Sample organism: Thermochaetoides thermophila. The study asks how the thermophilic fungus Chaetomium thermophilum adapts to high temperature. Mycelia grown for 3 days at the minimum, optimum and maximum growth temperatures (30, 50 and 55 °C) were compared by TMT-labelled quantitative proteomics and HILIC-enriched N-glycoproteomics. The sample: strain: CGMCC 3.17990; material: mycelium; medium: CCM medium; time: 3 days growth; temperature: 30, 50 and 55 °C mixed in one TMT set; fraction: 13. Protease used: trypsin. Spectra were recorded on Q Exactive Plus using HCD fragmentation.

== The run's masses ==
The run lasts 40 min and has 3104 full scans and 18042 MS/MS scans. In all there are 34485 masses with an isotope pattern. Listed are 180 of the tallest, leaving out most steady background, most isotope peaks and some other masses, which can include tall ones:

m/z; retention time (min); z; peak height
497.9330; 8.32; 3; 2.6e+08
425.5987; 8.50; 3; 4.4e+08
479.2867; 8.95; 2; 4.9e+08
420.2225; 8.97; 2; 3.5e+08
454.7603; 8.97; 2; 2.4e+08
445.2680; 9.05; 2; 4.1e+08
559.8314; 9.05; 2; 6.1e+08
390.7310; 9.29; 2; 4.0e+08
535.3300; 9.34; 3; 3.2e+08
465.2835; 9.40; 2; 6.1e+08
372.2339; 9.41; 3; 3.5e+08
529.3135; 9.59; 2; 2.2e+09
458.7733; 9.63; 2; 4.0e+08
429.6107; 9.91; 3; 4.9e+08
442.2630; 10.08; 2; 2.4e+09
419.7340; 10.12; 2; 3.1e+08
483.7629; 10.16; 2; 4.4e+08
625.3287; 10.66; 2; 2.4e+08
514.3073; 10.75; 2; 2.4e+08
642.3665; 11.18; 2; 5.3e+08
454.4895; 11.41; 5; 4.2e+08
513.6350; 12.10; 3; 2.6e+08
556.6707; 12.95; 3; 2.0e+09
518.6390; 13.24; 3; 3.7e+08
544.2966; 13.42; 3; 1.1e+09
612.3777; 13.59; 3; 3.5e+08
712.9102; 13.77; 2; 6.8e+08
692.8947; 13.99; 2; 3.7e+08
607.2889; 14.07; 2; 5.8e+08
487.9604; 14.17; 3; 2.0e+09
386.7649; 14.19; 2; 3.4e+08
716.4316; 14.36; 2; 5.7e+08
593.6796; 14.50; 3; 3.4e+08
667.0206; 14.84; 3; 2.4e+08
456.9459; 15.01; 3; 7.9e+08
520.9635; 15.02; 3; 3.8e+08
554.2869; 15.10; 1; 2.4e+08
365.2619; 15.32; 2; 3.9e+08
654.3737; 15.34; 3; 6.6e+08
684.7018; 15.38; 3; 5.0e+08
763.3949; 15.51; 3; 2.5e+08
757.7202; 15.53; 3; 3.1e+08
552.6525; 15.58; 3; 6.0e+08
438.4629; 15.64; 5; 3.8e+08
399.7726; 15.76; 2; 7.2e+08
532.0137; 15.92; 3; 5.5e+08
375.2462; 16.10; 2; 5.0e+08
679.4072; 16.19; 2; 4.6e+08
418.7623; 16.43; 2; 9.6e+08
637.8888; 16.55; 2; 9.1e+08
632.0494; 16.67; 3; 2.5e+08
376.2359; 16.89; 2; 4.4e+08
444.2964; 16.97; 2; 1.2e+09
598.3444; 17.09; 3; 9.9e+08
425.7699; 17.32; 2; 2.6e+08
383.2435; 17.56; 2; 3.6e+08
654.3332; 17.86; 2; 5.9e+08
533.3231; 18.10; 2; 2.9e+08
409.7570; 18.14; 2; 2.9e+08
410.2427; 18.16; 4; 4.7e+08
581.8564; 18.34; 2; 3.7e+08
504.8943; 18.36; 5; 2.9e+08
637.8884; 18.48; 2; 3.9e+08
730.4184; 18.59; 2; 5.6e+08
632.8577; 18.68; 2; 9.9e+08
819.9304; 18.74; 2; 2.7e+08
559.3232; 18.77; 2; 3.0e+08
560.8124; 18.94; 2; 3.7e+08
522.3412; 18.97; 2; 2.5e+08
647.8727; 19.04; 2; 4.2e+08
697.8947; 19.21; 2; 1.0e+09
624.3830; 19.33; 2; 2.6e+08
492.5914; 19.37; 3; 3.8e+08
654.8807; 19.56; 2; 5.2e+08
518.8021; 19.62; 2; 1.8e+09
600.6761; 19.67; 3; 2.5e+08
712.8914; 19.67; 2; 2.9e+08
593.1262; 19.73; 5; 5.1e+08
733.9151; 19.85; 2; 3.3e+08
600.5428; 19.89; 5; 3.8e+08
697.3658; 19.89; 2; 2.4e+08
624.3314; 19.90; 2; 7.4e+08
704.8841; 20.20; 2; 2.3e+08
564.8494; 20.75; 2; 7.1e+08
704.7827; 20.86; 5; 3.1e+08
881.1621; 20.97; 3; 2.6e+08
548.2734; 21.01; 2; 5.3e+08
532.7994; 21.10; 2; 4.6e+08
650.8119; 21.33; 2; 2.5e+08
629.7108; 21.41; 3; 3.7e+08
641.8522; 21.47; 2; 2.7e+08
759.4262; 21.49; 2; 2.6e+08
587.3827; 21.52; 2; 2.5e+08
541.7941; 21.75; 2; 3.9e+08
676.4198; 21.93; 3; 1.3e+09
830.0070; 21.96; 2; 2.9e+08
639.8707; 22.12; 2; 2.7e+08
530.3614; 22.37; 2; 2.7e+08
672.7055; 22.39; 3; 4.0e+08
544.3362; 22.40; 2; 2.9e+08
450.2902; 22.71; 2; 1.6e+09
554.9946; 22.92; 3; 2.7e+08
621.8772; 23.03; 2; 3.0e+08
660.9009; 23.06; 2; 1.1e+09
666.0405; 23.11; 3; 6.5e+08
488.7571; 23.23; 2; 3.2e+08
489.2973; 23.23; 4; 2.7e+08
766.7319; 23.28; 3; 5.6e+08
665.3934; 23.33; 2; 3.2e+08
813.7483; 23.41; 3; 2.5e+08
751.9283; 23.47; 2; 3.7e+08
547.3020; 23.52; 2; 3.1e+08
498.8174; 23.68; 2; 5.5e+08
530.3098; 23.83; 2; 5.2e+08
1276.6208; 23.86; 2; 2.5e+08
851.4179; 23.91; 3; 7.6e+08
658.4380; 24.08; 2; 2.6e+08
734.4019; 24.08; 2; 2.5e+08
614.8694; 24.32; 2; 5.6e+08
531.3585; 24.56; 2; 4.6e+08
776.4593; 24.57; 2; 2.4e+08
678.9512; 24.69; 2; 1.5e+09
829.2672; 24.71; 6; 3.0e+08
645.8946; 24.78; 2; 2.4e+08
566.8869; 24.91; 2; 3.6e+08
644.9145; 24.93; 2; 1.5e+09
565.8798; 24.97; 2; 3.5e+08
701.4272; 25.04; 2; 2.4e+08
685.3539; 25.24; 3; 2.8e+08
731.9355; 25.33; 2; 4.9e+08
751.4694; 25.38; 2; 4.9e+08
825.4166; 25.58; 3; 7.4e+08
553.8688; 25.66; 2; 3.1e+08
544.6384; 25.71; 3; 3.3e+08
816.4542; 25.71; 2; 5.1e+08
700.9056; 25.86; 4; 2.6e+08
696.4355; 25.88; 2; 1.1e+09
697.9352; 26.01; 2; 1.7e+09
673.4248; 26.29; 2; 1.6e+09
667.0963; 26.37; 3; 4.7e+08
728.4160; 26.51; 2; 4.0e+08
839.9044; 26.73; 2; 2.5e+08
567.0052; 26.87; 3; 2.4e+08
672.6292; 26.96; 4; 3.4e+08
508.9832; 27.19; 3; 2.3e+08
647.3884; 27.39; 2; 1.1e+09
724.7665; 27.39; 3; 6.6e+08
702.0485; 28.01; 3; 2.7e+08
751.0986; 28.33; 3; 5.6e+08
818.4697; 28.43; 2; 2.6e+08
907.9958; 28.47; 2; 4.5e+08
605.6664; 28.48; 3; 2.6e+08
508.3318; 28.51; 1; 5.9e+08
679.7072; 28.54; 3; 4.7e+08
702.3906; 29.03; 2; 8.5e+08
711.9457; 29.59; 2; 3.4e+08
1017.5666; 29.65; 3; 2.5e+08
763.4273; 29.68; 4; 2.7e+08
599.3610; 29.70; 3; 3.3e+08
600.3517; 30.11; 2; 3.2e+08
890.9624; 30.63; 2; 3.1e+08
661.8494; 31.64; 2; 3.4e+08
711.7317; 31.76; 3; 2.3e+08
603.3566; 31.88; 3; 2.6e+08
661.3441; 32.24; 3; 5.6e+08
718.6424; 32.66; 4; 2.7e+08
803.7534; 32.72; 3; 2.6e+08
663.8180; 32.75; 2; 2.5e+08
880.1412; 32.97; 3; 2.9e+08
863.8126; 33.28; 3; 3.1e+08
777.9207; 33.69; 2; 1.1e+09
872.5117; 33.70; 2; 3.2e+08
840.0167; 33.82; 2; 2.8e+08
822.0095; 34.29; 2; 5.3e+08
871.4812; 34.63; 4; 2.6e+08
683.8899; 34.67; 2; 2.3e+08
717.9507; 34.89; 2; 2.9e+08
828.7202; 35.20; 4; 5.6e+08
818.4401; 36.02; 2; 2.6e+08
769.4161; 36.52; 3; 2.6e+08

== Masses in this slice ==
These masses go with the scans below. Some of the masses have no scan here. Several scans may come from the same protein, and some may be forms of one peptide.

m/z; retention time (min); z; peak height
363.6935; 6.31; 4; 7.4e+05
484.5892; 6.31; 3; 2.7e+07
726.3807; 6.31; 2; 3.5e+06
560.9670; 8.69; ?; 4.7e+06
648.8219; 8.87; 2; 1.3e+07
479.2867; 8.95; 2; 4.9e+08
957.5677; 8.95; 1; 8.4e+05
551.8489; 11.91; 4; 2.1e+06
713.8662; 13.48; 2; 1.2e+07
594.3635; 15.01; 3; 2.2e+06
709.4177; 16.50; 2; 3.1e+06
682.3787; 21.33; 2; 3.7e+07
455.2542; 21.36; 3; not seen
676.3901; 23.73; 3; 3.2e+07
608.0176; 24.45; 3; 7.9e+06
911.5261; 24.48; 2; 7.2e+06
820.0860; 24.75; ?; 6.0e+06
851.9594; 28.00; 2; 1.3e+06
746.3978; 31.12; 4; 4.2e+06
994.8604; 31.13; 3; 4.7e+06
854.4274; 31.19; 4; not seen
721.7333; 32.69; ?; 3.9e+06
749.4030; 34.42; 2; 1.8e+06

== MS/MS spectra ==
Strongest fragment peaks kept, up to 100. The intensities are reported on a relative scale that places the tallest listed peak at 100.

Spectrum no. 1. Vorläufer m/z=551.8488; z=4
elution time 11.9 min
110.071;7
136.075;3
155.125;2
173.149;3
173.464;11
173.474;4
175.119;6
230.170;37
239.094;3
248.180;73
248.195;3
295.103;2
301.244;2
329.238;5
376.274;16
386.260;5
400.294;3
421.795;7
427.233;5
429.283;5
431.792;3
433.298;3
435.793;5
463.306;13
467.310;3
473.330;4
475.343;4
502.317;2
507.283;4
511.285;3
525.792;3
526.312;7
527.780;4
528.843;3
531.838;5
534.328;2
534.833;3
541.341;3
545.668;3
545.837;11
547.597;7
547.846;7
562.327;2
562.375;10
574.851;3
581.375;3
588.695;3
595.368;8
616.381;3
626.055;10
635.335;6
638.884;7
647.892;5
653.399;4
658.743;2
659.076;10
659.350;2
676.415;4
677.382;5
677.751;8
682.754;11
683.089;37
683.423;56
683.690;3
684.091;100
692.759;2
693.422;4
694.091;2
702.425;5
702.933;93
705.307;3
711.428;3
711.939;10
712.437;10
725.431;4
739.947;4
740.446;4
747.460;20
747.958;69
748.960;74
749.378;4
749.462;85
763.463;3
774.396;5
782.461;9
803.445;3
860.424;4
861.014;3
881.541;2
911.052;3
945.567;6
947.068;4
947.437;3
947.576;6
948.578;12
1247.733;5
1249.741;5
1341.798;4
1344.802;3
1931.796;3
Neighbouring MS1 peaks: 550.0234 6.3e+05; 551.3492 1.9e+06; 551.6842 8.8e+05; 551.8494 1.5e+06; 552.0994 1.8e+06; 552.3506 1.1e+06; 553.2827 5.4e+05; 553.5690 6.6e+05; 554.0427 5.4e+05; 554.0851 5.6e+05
Peak assignments: y1 = 376.274; y3^2 = 431.792; y4^2 = 467.310; y6^2 = 574.851; y7^2 = 638.884; y10^3 = 626.055; b1 = 329.238; b3^2 = 400.294; b5^2 = 528.843; a1 = 301.244; p-NH3^4 = 547.597; intact tag = 230.170; p-NH3^4 isotope = 547.846
Likeliest peptide: [+229.1629]-VLK[+229.1629]EQSQAEK[+229.1629]K[+229.1629]
Est. probability: 0.75
Also possible: none
Protein: Ribosomal protein l34-like protein (CTHT_0071430, G0SFN0, Chaetomium thermophilum), if the peptide is right

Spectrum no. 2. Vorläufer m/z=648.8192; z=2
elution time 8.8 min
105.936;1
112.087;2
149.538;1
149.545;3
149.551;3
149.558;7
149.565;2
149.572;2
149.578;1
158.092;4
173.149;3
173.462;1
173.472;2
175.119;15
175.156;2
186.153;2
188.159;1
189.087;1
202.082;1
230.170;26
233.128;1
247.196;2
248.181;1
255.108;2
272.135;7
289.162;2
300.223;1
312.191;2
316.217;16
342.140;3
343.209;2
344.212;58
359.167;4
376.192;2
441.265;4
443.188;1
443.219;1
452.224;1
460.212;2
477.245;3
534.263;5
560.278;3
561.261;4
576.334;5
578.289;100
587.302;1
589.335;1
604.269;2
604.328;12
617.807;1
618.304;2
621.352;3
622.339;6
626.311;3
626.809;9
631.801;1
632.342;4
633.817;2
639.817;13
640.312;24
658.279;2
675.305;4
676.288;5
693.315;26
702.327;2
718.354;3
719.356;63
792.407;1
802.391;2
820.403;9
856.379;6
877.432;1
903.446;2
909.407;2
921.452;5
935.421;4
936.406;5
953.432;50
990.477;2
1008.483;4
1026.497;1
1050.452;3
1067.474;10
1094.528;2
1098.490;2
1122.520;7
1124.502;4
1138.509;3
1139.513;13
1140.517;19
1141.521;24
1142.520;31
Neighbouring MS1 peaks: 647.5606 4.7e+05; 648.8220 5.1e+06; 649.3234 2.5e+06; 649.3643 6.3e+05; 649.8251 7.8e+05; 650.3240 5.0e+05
Peak assignments: y1 = 175.119; y2 = 289.162; y3 = 376.192; y4 = 477.245; y5 = 578.289; y6 = 693.315; y7 = 856.379; y8 = 953.432; b1 = 344.212; b2 = 441.265; b3 = 604.328; b4 = 719.356; b5 = 820.403; b6 = 921.452; b7 = 1008.483; b8 = 1122.520; y1-NH3 = 158.092; y2-NH3 = 272.135; y3-NH3 = 359.167; y4-NH3 = 460.212; y5-H2O = 560.278; y5-NH3 = 561.261; y6-H2O = 675.305; y6-NH3 = 676.288; y8-H2O = 935.421; y8-NH3 = 936.406; b3-NH3 = 587.302; b4-NH3 = 702.327; b5-H2O = 802.391; b6-H2O = 903.446; b7-H2O = 990.477; a1 = 316.217; a3 = 576.334; a5 = 792.407; a8 = 1094.528; p-H2O^2 = 639.817; p-NH3^2 = 640.312; internal-TS = 189.087; internal-SN = 202.082; immonium R-NH3 = 112.087; intact tag = 230.170
Likeliest peptide: [+229.1629]-NPYN[+0.9840]TTSNR
Est. probability: 0.99
Also possible: none
Protein: Ribosomal protein l34-like protein (CTHT_0071430, G0SFN0, Chaetomium thermophilum)

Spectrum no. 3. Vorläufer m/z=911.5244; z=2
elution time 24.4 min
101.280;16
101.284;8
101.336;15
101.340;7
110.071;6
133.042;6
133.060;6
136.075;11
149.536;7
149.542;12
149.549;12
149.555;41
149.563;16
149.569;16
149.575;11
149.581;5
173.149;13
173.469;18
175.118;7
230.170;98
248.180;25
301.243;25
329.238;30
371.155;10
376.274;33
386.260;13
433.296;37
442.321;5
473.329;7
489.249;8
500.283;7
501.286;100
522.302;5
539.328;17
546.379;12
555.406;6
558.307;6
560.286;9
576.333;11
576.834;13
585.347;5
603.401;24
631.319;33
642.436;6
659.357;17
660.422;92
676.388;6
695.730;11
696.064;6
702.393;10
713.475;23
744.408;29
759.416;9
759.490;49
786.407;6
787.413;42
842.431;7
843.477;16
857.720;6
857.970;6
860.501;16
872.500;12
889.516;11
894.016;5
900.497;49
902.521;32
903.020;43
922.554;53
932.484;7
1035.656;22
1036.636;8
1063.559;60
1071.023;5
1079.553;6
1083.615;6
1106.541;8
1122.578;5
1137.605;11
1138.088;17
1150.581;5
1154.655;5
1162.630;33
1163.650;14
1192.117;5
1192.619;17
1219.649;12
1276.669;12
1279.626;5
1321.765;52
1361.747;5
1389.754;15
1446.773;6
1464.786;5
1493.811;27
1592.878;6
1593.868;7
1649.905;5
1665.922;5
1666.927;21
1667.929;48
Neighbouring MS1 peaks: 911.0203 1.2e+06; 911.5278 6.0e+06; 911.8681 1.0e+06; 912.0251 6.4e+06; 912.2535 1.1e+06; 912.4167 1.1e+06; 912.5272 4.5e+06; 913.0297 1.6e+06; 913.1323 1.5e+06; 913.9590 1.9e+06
Peak assignments: y1 = 376.274; y2 = 433.296; y3 = 546.379; y4 = 603.401; y5 = 660.422; y6 = 759.490; y7 = 922.554; y11 = 1321.765; y13 = 1493.811; b1 = 329.238; b2 = 386.260; b3 = 501.286; b4 = 558.307; b5 = 659.357; b6 = 787.413; b7 = 900.497; b8 = 1063.559; b9 = 1162.630; b10 = 1219.649; b11 = 1276.669; b12 = 1389.754; b13 = 1446.773; a1 = 301.243; a6 = 759.416; a7 = 872.500; p-H2O^2 = 902.521; p-NH3^2 = 903.020; immonium Y = 136.075; intact tag = 230.170
Likeliest peptide: [+229.1629]-VGDGTQLYVGGLGK[+229.1629]
Est. probability: 0.99
Also possible: none
Protein: RRM domain-containing protein (CTHT_0055330, G0SBZ4, Chaetomium thermophilum)

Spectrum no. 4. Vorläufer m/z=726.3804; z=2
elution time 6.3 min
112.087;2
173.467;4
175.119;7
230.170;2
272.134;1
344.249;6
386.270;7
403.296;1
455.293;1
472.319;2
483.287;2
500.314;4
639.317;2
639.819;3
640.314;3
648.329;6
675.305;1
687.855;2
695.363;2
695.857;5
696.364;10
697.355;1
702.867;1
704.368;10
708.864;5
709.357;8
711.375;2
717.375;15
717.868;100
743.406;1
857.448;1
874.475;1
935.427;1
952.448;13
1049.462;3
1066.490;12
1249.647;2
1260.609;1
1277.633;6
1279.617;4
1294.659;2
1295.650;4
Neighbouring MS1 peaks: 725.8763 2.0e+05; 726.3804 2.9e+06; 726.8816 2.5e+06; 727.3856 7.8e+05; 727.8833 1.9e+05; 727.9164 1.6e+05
Against scan 2, the neutral mass is about 155.12 Da heavier. Shared peaks include that scan's y1. Shifted by that mass: that scan's b4 to 874.475 (b5 here), b8 to 1277.633 (b9 here).
Peak assignments: y1 = 175.119; y8 = 952.448; y9 = 1066.490; b1 = 386.270; b2 = 500.314; b5 = 874.475; b9 = 1277.633; y2-NH3 = 272.134; y6-NH3 = 675.305; y8-NH3 = 935.427; y9-NH3 = 1049.462; b2-NH3 = 483.287; b4-NH3 = 743.406; b5-NH3 = 857.448; b9-NH3 = 1260.609; a2 = 472.319; a9 = 1249.647; p-H2O^2 = 717.375; p-NH3^2 = 717.868; immonium R-NH3 = 112.087; intact tag = 230.170
Likeliest peptide: [+229.1629]-RNPYNTTSNR
Est. probability: 0.90
Also possible: none
Protein: Ribosomal protein l34-like protein (CTHT_0071430, G0SFN0, Chaetomium thermophilum)

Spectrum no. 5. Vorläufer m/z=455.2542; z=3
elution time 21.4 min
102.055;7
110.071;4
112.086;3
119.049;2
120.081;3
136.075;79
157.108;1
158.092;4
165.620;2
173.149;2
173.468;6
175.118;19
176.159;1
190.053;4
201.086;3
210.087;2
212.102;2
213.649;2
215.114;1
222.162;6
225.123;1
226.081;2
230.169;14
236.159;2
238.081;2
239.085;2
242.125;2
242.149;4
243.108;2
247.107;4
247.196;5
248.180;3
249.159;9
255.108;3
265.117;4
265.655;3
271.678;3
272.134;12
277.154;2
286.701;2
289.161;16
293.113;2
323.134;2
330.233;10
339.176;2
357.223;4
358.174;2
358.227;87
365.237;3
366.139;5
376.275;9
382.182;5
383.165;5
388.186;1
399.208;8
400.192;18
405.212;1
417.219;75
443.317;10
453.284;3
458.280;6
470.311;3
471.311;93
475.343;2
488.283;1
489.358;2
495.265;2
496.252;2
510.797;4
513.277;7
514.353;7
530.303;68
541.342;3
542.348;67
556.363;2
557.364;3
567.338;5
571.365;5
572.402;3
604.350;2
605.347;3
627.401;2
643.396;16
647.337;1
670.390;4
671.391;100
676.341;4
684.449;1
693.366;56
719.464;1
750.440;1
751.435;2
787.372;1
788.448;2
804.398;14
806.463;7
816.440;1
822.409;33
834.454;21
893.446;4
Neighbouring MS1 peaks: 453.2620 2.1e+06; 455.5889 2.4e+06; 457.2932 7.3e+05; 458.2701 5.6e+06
Peak assignments: y1 = 175.118; y2 = 289.161; y3 = 417.219; y4 = 530.303; y4^2 = 265.655; y5 = 693.366; y6 = 822.409; y7 = 893.446; b1 = 358.227; b2 = 471.311; b3 = 542.348; b4 = 671.391; b5 = 834.454; y1-H2O = 157.108; y1-NH3 = 158.092; y2-NH3 = 272.134; y3-H2O = 399.208; y3-NH3 = 400.192; y4-NH3 = 513.277; y5-NH3 = 676.341; y6-H2O = 804.398; b5-H2O = 816.440; a1 = 330.233; a2 = 443.317; a3 = 514.353; a4 = 643.396; a5 = 806.463; internal-AE = 201.086; internal-QN-CO = 215.114; internal-LQ = 242.149; internal-QN = 243.108; internal-YL-CO = 249.159; internal-EY-CO = 265.117; internal-YL = 277.154; internal-EY = 293.113; internal-YLQ = 405.212; immonium E = 102.055; immonium R-NH3 = 112.086; immonium Y = 136.075; intact tag = 230.169
Likeliest peptide: [+229.1629]-QLAEYLQNR
Est. probability: 0.99
Also possible: none
Protein: Nucleolar protein 58 (CTHT_0006520, G0RYF6, Chaetomium thermophilum)

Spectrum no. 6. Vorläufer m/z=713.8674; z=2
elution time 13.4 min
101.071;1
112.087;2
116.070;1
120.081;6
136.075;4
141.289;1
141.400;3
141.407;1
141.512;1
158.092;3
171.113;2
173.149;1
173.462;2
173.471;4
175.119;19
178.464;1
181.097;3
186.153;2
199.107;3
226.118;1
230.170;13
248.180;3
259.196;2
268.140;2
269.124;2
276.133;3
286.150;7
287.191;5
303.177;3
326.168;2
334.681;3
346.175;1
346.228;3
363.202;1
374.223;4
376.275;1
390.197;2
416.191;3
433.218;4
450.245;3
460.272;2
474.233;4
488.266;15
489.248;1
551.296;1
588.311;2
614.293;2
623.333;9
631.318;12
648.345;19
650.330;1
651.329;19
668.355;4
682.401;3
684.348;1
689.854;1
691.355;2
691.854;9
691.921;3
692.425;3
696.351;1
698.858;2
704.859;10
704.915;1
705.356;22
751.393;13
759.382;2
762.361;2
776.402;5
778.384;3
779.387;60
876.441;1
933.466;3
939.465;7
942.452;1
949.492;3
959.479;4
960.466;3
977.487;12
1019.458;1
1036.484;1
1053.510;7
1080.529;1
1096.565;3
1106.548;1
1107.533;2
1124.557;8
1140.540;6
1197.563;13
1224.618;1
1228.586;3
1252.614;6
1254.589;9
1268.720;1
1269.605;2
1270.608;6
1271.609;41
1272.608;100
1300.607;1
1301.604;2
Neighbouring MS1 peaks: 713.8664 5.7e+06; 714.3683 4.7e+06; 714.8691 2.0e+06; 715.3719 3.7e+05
Peak assignments: y1 = 175.119; y2 = 303.177; y3 = 450.245; y4 = 551.296; y5 = 648.345; y6 = 776.402; y7 = 939.465; y8 = 1053.510; y9 = 1140.540; b1 = 287.191; b2 = 374.223; b3 = 488.266; b4 = 651.329; b5 = 779.387; b6 = 876.441; b7 = 977.487; b8 = 1124.557; b9 = 1252.614; y1-NH3 = 158.092; y2-NH3 = 286.150; y3-NH3 = 433.218; y5-NH3 = 631.318; y6-NH3 = 759.382; y8-NH3 = 1036.484; b5-NH3 = 762.361; b7-H2O = 959.479; b7-NH3 = 960.466; b8-H2O = 1106.548; b8-NH3 = 1107.533; a1 = 259.196; a2 = 346.228; a3 = 460.272; a4 = 623.333; a5 = 751.393; a7 = 949.492; a8 = 1096.565; a9 = 1224.618; p-H2O^2 = 704.859; p-NH3^2 = 705.356; internal-PT-CO = 171.113; internal-PT-H2O = 181.097; internal-PT = 199.107; internal-QP = 226.118; internal-FQ = 276.133; internal-PTF = 346.175; internal-QPTF = 474.233; immonium Q = 101.071; immonium R-NH3 = 112.087; immonium F = 120.081; immonium Y = 136.075; intact tag = 230.170
Likeliest peptide: [+229.1629]-GSNYQPTFQR
Est. probability: 0.99
Also possible: none
Protein: RRM domain-containing protein (CTHT_0055330, G0SBZ4, Chaetomium thermophilum)

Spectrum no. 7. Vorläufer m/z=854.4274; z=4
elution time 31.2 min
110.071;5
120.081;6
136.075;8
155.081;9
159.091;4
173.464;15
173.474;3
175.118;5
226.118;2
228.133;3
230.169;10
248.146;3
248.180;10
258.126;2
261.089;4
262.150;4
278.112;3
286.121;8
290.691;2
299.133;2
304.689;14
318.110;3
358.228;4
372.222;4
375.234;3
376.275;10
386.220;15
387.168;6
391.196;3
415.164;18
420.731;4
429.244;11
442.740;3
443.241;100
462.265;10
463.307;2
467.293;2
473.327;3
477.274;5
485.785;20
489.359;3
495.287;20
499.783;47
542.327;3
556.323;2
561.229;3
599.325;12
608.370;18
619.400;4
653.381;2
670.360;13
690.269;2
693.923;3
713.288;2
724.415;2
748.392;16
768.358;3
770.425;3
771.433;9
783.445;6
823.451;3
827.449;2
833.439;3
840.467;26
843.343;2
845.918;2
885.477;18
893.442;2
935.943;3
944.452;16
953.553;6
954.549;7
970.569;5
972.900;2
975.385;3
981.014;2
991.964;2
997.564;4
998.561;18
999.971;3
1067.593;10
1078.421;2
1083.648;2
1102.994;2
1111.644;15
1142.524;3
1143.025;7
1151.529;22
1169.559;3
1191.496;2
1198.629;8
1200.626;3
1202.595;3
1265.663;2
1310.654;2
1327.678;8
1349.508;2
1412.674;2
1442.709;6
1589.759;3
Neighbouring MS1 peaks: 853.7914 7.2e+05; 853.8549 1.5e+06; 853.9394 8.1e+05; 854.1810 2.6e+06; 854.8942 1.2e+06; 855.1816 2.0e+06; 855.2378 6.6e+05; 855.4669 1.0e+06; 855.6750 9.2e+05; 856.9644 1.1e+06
Peak assignments: y1 = 175.118; y2 = 262.150; y3 = 375.234; y4 = 462.265; y5 = 599.325; y6 = 670.360; y7 = 783.445; y8 = 840.467; y9 = 953.553; y9^2 = 477.274; y10 = 1067.593; y11 = 1198.629; y12 = 1327.678; y13 = 1442.709; y14 = 1589.759; y17^2 = 944.452; y20^2 = 1102.994; y21^2 = 1151.529; b1 = 358.228; b2 = 495.287; b2^2 = 248.146; b3 = 608.370; b3^2 = 304.689; b4 = 771.433; b4^2 = 386.220; b5 = 885.477; b5^2 = 443.241; b6 = 998.561; b6^2 = 499.783; b7 = 1111.644; b7^2 = 556.323; y12-NH3 = 1310.654; y17-NH3^2 = 935.943; y18-H2O^2 = 999.971; y21-H2O^2 = 1142.524; y21-NH3^2 = 1143.025; a2 = 467.293; a6 = 970.569; a7 = 1083.648; internal-PG = 155.081; internal-NL = 228.133; internal-ME = 261.089; internal-YN = 278.112; internal-PGM = 286.121; internal-PSN = 299.133; internal-GME = 318.110; internal-LYN = 391.196; internal-PGME = 415.164; internal-PSNFD = 561.229; internal-PSNFDE = 690.269; immonium H = 110.071; immonium F = 120.081; immonium Y = 136.075; intact tag = 230.169; y9 isotope = 954.549
Likeliest peptide: [+229.1629]-QHLYNLIPGMEPSNFDEMNLGLAHSLSR with an M+2 precursor
Est. probability: 0.99
Also possible: none
Protein: Nucleolar protein 58 (CTHT_0006520, G0RYF6, Chaetomium thermophilum)

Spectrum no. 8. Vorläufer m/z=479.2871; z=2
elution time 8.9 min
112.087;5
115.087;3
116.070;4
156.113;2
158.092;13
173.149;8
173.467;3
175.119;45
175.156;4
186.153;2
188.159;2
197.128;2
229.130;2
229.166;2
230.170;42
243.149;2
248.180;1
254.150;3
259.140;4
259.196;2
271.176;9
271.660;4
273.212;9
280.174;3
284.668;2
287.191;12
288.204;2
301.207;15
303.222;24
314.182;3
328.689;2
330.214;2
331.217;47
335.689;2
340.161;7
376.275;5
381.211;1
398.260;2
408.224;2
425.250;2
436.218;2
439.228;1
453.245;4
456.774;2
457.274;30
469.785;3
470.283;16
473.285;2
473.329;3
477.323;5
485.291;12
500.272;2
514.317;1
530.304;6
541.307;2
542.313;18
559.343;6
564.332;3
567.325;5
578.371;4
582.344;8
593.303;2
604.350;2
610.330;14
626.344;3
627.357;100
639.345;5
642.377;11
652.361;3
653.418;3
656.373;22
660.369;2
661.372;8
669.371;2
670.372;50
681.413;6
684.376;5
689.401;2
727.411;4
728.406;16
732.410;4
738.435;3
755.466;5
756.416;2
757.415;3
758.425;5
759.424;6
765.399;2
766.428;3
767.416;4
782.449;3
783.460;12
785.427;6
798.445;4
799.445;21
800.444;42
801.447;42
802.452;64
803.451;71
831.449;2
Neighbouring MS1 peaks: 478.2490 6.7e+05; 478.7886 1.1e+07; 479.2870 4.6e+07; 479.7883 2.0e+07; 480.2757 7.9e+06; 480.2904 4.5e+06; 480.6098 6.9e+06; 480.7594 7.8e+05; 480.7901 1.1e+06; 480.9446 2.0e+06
Peak assignments: y1 = 175.119; y2 = 288.204; y4 = 473.285; y5 = 530.304; y6 = 627.357; y6^2 = 314.182; b1 = 331.217; b3 = 485.291; b4 = 542.313; b5 = 670.372; b6 = 783.460; y1-NH3 = 158.092; y2-NH3 = 271.176; y6-NH3 = 610.330; b5-H2O = 652.361; b6-NH3 = 766.428; a1 = 303.222; a4 = 514.317; a5 = 642.377; a6 = 755.466; p-H2O^2 = 470.283; internal-PGGQ = 340.161; internal-PGGQL = 453.245; immonium R-NH3 = 112.087; intact tag = 230.170
Likeliest peptide: [+229.1629]-TPGGQLR
Est. probability: 0.99
Also possible: none
Protein: Ribosomal protein l34-like protein (CTHT_0071430, G0SFN0, Chaetomium thermophilum)

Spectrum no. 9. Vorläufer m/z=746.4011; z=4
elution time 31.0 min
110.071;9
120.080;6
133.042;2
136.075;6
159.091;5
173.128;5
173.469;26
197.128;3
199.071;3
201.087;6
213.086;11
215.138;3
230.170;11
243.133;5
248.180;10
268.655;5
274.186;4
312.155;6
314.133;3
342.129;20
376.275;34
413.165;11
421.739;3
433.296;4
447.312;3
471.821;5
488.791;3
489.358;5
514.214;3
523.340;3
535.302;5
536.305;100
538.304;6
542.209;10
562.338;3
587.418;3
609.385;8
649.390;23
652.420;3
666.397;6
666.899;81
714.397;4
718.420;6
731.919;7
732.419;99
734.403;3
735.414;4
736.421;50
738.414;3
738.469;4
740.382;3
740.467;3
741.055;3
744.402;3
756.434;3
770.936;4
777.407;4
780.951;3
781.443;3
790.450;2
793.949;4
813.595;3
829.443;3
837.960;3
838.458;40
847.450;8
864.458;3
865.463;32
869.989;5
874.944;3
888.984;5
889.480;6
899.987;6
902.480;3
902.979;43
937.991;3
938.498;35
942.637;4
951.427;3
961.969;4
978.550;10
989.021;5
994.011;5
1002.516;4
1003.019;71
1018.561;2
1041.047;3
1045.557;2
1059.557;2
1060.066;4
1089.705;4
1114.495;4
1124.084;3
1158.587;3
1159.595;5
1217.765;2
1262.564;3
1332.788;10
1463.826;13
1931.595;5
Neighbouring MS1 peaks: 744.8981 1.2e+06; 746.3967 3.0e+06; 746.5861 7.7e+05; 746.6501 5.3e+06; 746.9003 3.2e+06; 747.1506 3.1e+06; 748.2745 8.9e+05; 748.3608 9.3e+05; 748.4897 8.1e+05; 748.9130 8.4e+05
Peak assignments: y1 = 376.275; y2 = 536.305; y2^2 = 268.655; y3 = 649.390; y4 = 736.421; y5 = 865.463; y6 = 978.550; b3 = 813.595; b4 = 942.637; b4^2 = 471.821; b5 = 1089.705; b6 = 1217.765; b6^2 = 609.385; b7 = 1332.788; b7^2 = 666.899; b8 = 1463.826; b8^2 = 732.419; b9^2 = 780.951; b10^2 = 838.458; b11^2 = 902.979; b12^2 = 938.498; b13^2 = 1003.019; b14^2 = 1059.557; b15^2 = 1124.084; y5-H2O = 847.450; b13-H2O^2 = 994.011; b16-H2O^2 = 1158.587; internal-EA = 201.087; internal-PD = 213.086; internal-LE-CO = 215.138; internal-LE = 243.133; internal-PDE = 342.129; internal-PDEA = 413.165; internal-PDEAE = 542.209; immonium F = 120.080; immonium C(cam) = 133.042; intact tag = 230.170; b14^2 isotope = 1060.066
Likeliest peptide: [+229.1629]-K[+229.1629]LLEFQDMPDEAEIESLC[+57.0215]K[+229.1629]
Est. probability: 0.99
Also possible: none
Protein: MIF4G domain-containing protein (CTHT_0071550, G0SFP0, Chaetomium thermophilum)

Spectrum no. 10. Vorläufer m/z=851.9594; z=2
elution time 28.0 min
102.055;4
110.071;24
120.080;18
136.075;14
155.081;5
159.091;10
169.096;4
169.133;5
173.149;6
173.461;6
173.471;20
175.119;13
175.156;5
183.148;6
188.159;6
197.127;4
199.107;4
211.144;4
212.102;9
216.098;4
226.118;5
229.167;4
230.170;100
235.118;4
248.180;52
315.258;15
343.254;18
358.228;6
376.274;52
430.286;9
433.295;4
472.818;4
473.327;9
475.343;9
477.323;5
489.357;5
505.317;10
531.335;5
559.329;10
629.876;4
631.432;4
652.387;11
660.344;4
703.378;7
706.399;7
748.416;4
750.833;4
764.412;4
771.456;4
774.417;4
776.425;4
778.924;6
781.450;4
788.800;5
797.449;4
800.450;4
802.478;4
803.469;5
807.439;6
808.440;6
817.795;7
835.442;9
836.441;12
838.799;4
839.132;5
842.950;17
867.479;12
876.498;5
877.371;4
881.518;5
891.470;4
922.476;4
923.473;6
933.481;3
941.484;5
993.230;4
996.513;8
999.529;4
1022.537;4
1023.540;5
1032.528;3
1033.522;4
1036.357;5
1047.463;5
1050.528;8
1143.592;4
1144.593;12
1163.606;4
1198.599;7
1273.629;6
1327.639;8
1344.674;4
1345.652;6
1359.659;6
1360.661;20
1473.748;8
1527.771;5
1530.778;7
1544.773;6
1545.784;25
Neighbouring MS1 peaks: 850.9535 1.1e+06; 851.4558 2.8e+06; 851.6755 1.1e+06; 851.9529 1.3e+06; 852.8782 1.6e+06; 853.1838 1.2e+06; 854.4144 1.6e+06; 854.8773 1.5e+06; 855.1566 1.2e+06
Peak assignments: y1 = 376.274; y2 = 505.317; y3 = 652.387; y5 = 867.479; y6 = 996.513; y7 = 1143.592; y9 = 1359.659; b1 = 343.254; b2 = 430.286; b3 = 559.329; b4 = 706.399; b5 = 835.442; b6 = 922.476; b7 = 1050.528; b7-H2O = 1032.528; a1 = 315.258; a3 = 531.335; a5 = 807.439; a7 = 1022.537; p-NH3^2 = 842.950; immonium E = 102.055; immonium F = 120.080; intact tag = 230.170; a5 isotope = 808.440; b5 isotope = 836.441; b6 isotope = 923.473; a7 isotope = 1023.540; y7 isotope = 1144.593; y9 isotope = 1360.661
Likeliest peptide: [+229.1629]-LSEFESQFEK[+229.1629] with an M+1 precursor
Est. probability: 0.99
Also possible: none
Protein: Kinesin-like protein (CTHT_0068430, G0SH24, Chaetomium thermophilum)

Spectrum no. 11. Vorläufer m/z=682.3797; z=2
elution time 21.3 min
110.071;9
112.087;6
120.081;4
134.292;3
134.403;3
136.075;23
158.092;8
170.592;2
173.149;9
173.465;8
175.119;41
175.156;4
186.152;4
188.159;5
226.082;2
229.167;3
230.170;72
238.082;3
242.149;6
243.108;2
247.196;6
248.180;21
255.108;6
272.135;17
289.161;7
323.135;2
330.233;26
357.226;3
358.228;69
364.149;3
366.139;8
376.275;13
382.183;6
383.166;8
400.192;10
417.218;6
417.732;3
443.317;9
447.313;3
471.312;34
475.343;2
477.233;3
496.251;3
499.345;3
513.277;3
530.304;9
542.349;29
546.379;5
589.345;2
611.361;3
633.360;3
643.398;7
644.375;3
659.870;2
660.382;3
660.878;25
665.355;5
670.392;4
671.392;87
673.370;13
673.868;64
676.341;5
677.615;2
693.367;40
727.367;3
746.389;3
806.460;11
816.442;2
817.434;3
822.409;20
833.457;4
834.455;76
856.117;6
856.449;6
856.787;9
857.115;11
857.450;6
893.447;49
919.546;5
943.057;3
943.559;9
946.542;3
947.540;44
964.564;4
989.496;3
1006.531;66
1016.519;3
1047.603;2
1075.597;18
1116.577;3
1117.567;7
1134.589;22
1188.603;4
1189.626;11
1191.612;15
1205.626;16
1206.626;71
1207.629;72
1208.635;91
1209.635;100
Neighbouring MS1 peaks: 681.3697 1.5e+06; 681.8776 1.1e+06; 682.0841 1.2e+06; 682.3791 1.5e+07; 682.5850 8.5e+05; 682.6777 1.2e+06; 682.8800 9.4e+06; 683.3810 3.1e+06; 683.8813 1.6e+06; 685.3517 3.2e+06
The same neutral mass as scan 5, at another charge and at about the same time. Recurring here: scan 5's b5, y1, y2, y3, y4, y5, y6 and y7.
Peak assignments: y1 = 175.119; y2 = 289.161; y3 = 417.218; y4 = 530.304; y5 = 693.367; y6 = 822.409; y7 = 893.447; y8 = 1006.531; b1 = 358.228; b2 = 471.312; b3 = 542.349; b4 = 671.392; b5 = 834.455; b6 = 947.540; b7 = 1075.597; y1-NH3 = 158.092; y2-NH3 = 272.135; y3-NH3 = 400.192; y4-NH3 = 513.277; y5-NH3 = 676.341; y8-NH3 = 989.496; b5-H2O = 816.442; b5-NH3 = 817.434; a1 = 330.233; a2 = 443.317; a4 = 643.398; a5 = 806.460; a6 = 919.546; a7 = 1047.603; p-H2O^2 = 673.370; p-NH3^2 = 673.868; internal-LQ = 242.149; internal-QN = 243.108; internal-AEY = 364.149; internal-LAEY = 477.233; immonium R-NH3 = 112.087; immonium Y = 136.075; intact tag = 230.170
Likeliest peptide: [+229.1629]-QLAEYLQNR
Est. probability: 0.99
Also possible: none
Protein: Nucleolar protein 58 (CTHT_0006520, G0RYF6, Chaetomium thermophilum)

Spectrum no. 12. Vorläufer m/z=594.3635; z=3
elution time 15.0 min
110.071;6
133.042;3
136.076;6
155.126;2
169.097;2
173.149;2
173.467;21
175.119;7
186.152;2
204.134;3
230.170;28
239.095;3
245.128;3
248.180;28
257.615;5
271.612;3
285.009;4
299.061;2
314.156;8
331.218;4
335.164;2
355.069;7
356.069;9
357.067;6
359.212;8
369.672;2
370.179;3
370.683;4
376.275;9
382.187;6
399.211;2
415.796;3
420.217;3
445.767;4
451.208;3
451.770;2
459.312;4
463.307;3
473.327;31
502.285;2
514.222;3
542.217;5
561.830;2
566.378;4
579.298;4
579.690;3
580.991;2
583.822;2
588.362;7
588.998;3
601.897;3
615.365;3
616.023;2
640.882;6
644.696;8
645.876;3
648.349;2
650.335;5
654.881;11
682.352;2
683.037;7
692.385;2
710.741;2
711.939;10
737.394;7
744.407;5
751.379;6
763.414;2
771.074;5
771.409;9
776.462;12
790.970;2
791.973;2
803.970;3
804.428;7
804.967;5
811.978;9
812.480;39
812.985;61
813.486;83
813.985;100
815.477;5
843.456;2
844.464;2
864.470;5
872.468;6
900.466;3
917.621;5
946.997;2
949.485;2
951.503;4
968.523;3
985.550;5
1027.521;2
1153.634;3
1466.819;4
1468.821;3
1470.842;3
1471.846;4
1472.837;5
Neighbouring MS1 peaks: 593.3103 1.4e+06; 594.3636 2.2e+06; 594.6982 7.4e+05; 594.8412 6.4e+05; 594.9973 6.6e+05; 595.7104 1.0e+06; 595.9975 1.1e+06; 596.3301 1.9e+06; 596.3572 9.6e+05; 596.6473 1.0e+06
Peak assignments: no assignments
Likeliest peptide: no confident match

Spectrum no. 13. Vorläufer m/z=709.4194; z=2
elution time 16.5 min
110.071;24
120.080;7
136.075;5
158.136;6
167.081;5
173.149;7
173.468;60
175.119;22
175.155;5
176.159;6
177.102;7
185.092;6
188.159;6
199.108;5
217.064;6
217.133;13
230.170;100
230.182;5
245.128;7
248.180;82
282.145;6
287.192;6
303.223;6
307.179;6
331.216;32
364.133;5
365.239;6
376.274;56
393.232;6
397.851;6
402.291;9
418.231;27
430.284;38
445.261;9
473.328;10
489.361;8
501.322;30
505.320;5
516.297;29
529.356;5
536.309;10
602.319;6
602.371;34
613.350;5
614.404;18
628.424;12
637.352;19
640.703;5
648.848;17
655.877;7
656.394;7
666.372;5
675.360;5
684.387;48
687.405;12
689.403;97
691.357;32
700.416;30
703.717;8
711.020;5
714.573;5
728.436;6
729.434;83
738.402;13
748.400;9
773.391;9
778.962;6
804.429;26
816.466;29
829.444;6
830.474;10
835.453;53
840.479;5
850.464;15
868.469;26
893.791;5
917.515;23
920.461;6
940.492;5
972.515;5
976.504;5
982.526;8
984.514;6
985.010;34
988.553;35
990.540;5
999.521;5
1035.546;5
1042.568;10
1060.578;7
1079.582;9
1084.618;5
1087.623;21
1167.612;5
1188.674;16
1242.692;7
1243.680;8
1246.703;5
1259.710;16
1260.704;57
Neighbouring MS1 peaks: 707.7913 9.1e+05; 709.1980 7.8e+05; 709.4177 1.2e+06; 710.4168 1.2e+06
Peak assignments: y1 = 376.274; y2 = 505.320; y3 = 602.371; y4 = 689.403; y5 = 804.429; y6 = 917.515; y7 = 988.553; y8 = 1087.623; b1 = 331.216; b2 = 430.284; b3 = 501.322; b4 = 614.404; b5 = 729.434; b6 = 816.466; b8 = 1042.568; a1 = 303.223; a2 = 402.291; a3 = 473.328; p-H2O^2 = 700.416; intact tag = 230.170
Likeliest peptide: [+229.1629]-TVALDSPEK[+229.1629]
Est. probability: 0.99
Also possible: none
Protein: Kinesin-like protein (CTHT_0068430, G0SH24, Chaetomium thermophilum)

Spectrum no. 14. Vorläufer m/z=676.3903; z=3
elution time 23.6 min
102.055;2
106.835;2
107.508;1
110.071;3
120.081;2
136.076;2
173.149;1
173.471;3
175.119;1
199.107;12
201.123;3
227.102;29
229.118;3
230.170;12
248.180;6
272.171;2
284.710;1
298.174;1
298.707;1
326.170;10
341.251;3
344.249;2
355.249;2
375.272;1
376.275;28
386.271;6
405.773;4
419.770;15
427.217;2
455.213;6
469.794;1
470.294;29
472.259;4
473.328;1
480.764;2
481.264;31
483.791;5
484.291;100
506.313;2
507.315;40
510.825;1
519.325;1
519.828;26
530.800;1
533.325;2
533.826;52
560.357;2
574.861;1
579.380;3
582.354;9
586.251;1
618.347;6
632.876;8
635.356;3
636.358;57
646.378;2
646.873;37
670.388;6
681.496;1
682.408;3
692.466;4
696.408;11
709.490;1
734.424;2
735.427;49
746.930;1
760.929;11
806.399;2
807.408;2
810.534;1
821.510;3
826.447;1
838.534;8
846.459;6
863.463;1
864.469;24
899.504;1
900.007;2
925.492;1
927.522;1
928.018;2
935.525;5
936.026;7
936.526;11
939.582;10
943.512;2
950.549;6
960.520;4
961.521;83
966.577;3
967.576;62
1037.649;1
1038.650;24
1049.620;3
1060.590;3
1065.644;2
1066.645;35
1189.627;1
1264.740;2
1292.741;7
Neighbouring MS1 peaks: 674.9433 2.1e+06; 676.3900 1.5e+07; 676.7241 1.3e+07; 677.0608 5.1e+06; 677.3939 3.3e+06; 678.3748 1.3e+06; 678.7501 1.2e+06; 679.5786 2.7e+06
Peak assignments: y1 = 376.275; y2 = 507.315; y3 = 636.358; y4 = 735.427; y5 = 864.469; y6 = 961.521; y6^2 = 481.264; y7 = 1060.590; y7^2 = 530.800; y8 = 1189.627; b1 = 386.271; b3^2 = 298.707; b4 = 709.490; b4^2 = 355.249; b5 = 838.534; b5^2 = 419.770; b6 = 967.576; b6^2 = 484.291; b7 = 1066.645; b7^2 = 533.826; b8^2 = 582.354; b9 = 1292.741; b9^2 = 646.873; b10^2 = 696.408; b11^2 = 760.929; b12^2 = 826.447; y3-H2O = 618.347; y5-H2O = 846.459; y6-H2O = 943.512; y6-H2O^2 = 472.259; b3-NH3 = 579.380; b4-NH3 = 692.466; b5-NH3 = 821.510; b6-NH3 = 950.549; b7-NH3 = 1049.620; a4 = 681.496; a5 = 810.534; a6 = 939.582; a7 = 1038.650; a9 = 1264.740; p-H2O^3 = 670.388; internal-PE-CO = 199.107; internal-EV-CO = 201.123; internal-PE = 227.102; internal-EV = 229.118; internal-EVP = 326.170; internal-EEVP = 455.213; internal-PEVEM = 586.251; immonium E = 102.055; intact tag = 230.170
Likeliest peptide: [+229.1629]-RPLIEEVPEVEMK[+229.1629]
Est. probability: 0.99
Also possible: none
Protein: Nucleolar protein 58 (CTHT_0006520, G0RYF6, Chaetomium thermophilum)

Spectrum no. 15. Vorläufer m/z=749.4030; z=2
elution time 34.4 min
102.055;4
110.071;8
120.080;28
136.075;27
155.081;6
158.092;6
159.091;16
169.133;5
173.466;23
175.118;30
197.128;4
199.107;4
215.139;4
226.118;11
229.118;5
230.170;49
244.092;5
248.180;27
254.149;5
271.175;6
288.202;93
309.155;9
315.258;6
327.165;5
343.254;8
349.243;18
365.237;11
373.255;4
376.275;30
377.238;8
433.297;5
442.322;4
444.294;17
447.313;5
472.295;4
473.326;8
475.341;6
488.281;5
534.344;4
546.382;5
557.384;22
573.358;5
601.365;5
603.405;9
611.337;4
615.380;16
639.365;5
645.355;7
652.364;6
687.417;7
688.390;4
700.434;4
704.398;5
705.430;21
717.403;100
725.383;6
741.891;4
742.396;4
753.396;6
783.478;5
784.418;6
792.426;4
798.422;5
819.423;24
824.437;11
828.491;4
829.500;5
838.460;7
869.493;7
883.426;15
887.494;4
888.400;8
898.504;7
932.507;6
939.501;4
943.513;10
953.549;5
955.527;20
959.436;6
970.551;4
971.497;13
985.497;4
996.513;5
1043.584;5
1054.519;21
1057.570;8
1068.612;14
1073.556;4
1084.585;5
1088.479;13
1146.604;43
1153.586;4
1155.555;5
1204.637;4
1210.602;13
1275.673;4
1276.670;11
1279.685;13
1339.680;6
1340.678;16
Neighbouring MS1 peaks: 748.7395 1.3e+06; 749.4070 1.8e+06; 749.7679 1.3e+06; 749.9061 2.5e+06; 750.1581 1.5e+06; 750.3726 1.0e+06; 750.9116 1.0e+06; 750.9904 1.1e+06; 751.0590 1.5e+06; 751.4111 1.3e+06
Peak assignments: y1 = 175.118; y2 = 288.202; y5 = 615.380; b1 = 377.238; b5 = 883.426; b6 = 996.513; b8 = 1210.602; y1-NH3 = 158.092; y2-NH3 = 271.175; y9-CH4SO = 1057.570; b3-CH4SO = 573.358; b4-CH4SO = 704.398; b5-CH4SO = 819.423; b6-CH4SO = 932.507; b8-CH4SO = 1146.604; a1 = 349.243; p-CH4SO^2 = 717.403; immonium F = 120.080; intact tag = 230.170
Likeliest peptide: [+229.1629]-FM[+15.9949]LMDIVDLR
Est. probability: 0.65
Also possible: [+229.1629]-FMLM[+15.9949]DIVDLR (0.30)
The doubt is over which residue is modified.
Protein: MIF4G domain-containing protein (CTHT_0071550, G0SFP0, Chaetomium thermophilum)

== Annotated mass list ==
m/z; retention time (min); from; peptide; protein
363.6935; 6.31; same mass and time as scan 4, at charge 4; [+229.1629]-RNPYNTTSNR; Ribosomal protein l34-like protein (G0SFN0)
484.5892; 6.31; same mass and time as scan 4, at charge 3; [+229.1629]-RNPYNTTSNR; Ribosomal protein l34-like protein (G0SFN0)
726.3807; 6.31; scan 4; [+229.1629]-RNPYNTTSNR; Ribosomal protein l34-like protein (G0SFN0)
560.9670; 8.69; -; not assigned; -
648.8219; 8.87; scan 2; [+229.1629]-NPYN[+0.9840]TTSNR; Ribosomal protein l34-like protein (G0SFN0)
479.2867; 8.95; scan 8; [+229.1629]-TPGGQLR; Ribosomal protein l34-like protein (G0SFN0)
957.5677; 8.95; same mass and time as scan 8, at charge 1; [+229.1629]-TPGGQLR; Ribosomal protein l34-like protein (G0SFN0)
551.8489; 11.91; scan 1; [+229.1629]-VLK[+229.1629]EQSQAEK[+229.1629]K[+229.1629] (uncertain); Ribosomal protein l34-like protein (G0SFN0), if the peptide is right
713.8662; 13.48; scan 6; [+229.1629]-GSNYQPTFQR; RRM domain-containing protein (G0SBZ4)
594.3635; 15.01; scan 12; not assigned; -
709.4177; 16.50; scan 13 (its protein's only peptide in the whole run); [+229.1629]-TVALDSPEK[+229.1629]; Kinesin-like protein (G0SH24) (rests on one peptide)
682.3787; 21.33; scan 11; [+229.1629]-QLAEYLQNR; Nucleolar protein 58 (G0RYF6)
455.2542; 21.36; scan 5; [+229.1629]-QLAEYLQNR; Nucleolar protein 58 (G0RYF6)
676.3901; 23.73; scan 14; [+229.1629]-RPLIEEVPEVEMK[+229.1629]; Nucleolar protein 58 (G0RYF6)
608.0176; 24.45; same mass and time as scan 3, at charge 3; [+229.1629]-VGDGTQLYVGGLGK[+229.1629]; RRM domain-containing protein (G0SBZ4)
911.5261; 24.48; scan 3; [+229.1629]-VGDGTQLYVGGLGK[+229.1629]; RRM domain-containing protein (G0SBZ4)
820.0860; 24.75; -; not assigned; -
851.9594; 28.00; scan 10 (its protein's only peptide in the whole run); [+229.1629]-LSEFESQFEK[+229.1629] with an M+1 precursor; Kinesin-like protein (G0SH24) (rests on one peptide)
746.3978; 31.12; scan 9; [+229.1629]-K[+229.1629]LLEFQDMPDEAEIESLC[+57.0215]K[+229.1629]; MIF4G domain-containing protein (G0SFP0)
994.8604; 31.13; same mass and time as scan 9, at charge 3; [+229.1629]-K[+229.1629]LLEFQDMPDEAEIESLC[+57.0215]K[+229.1629]; MIF4G domain-containing protein (G0SFP0)
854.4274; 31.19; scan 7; [+229.1629]-QHLYNLIPGMEPSNFDEMNLGLAHSLSR with an M+2 precursor; Nucleolar protein 58 (G0RYF6)
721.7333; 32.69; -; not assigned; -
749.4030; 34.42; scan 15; [+229.1629]-FM[+15.9949]LMDIVDLR (site uncertain); MIF4G domain-containing protein (G0SFP0)

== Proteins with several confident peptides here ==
- Scans 2, 4 and 8: 3 peptides of Ribosomal protein l34-like protein (CTHT_0071430, G0SFN0, Chaetomium thermophilum). These scans cover residues 11-20 and 26-32 of its 119 residues. Scan 1 may belong here too.
- Scans 3 and 6: 2 peptides of RRM domain-containing protein (CTHT_0055330, G0SBZ4, Chaetomium thermophilum). These scans cover residues 120-129 and 184-197 of its 370 residues.
- Scans 5, 7, 11 and 14: 3 peptides of Nucleolar protein 58 (CTHT_0006520, G0RYF6, Chaetomium thermophilum). These scans cover residues 124-151, 273-281 and 461-473 of its 582 residues.
- Scans 9 and 15: 2 peptides of MIF4G domain-containing protein (CTHT_0071550, G0SFP0, Chaetomium thermophilum). These scans cover residues 1358-1376 and 1417-1426 of its 1608 residues.
- Scans 10 and 13: 2 peptides of Kinesin-like protein (CTHT_0068430, G0SH24, Chaetomium thermophilum). These scans cover residues 350-359 and 800-808 of its 974 residues.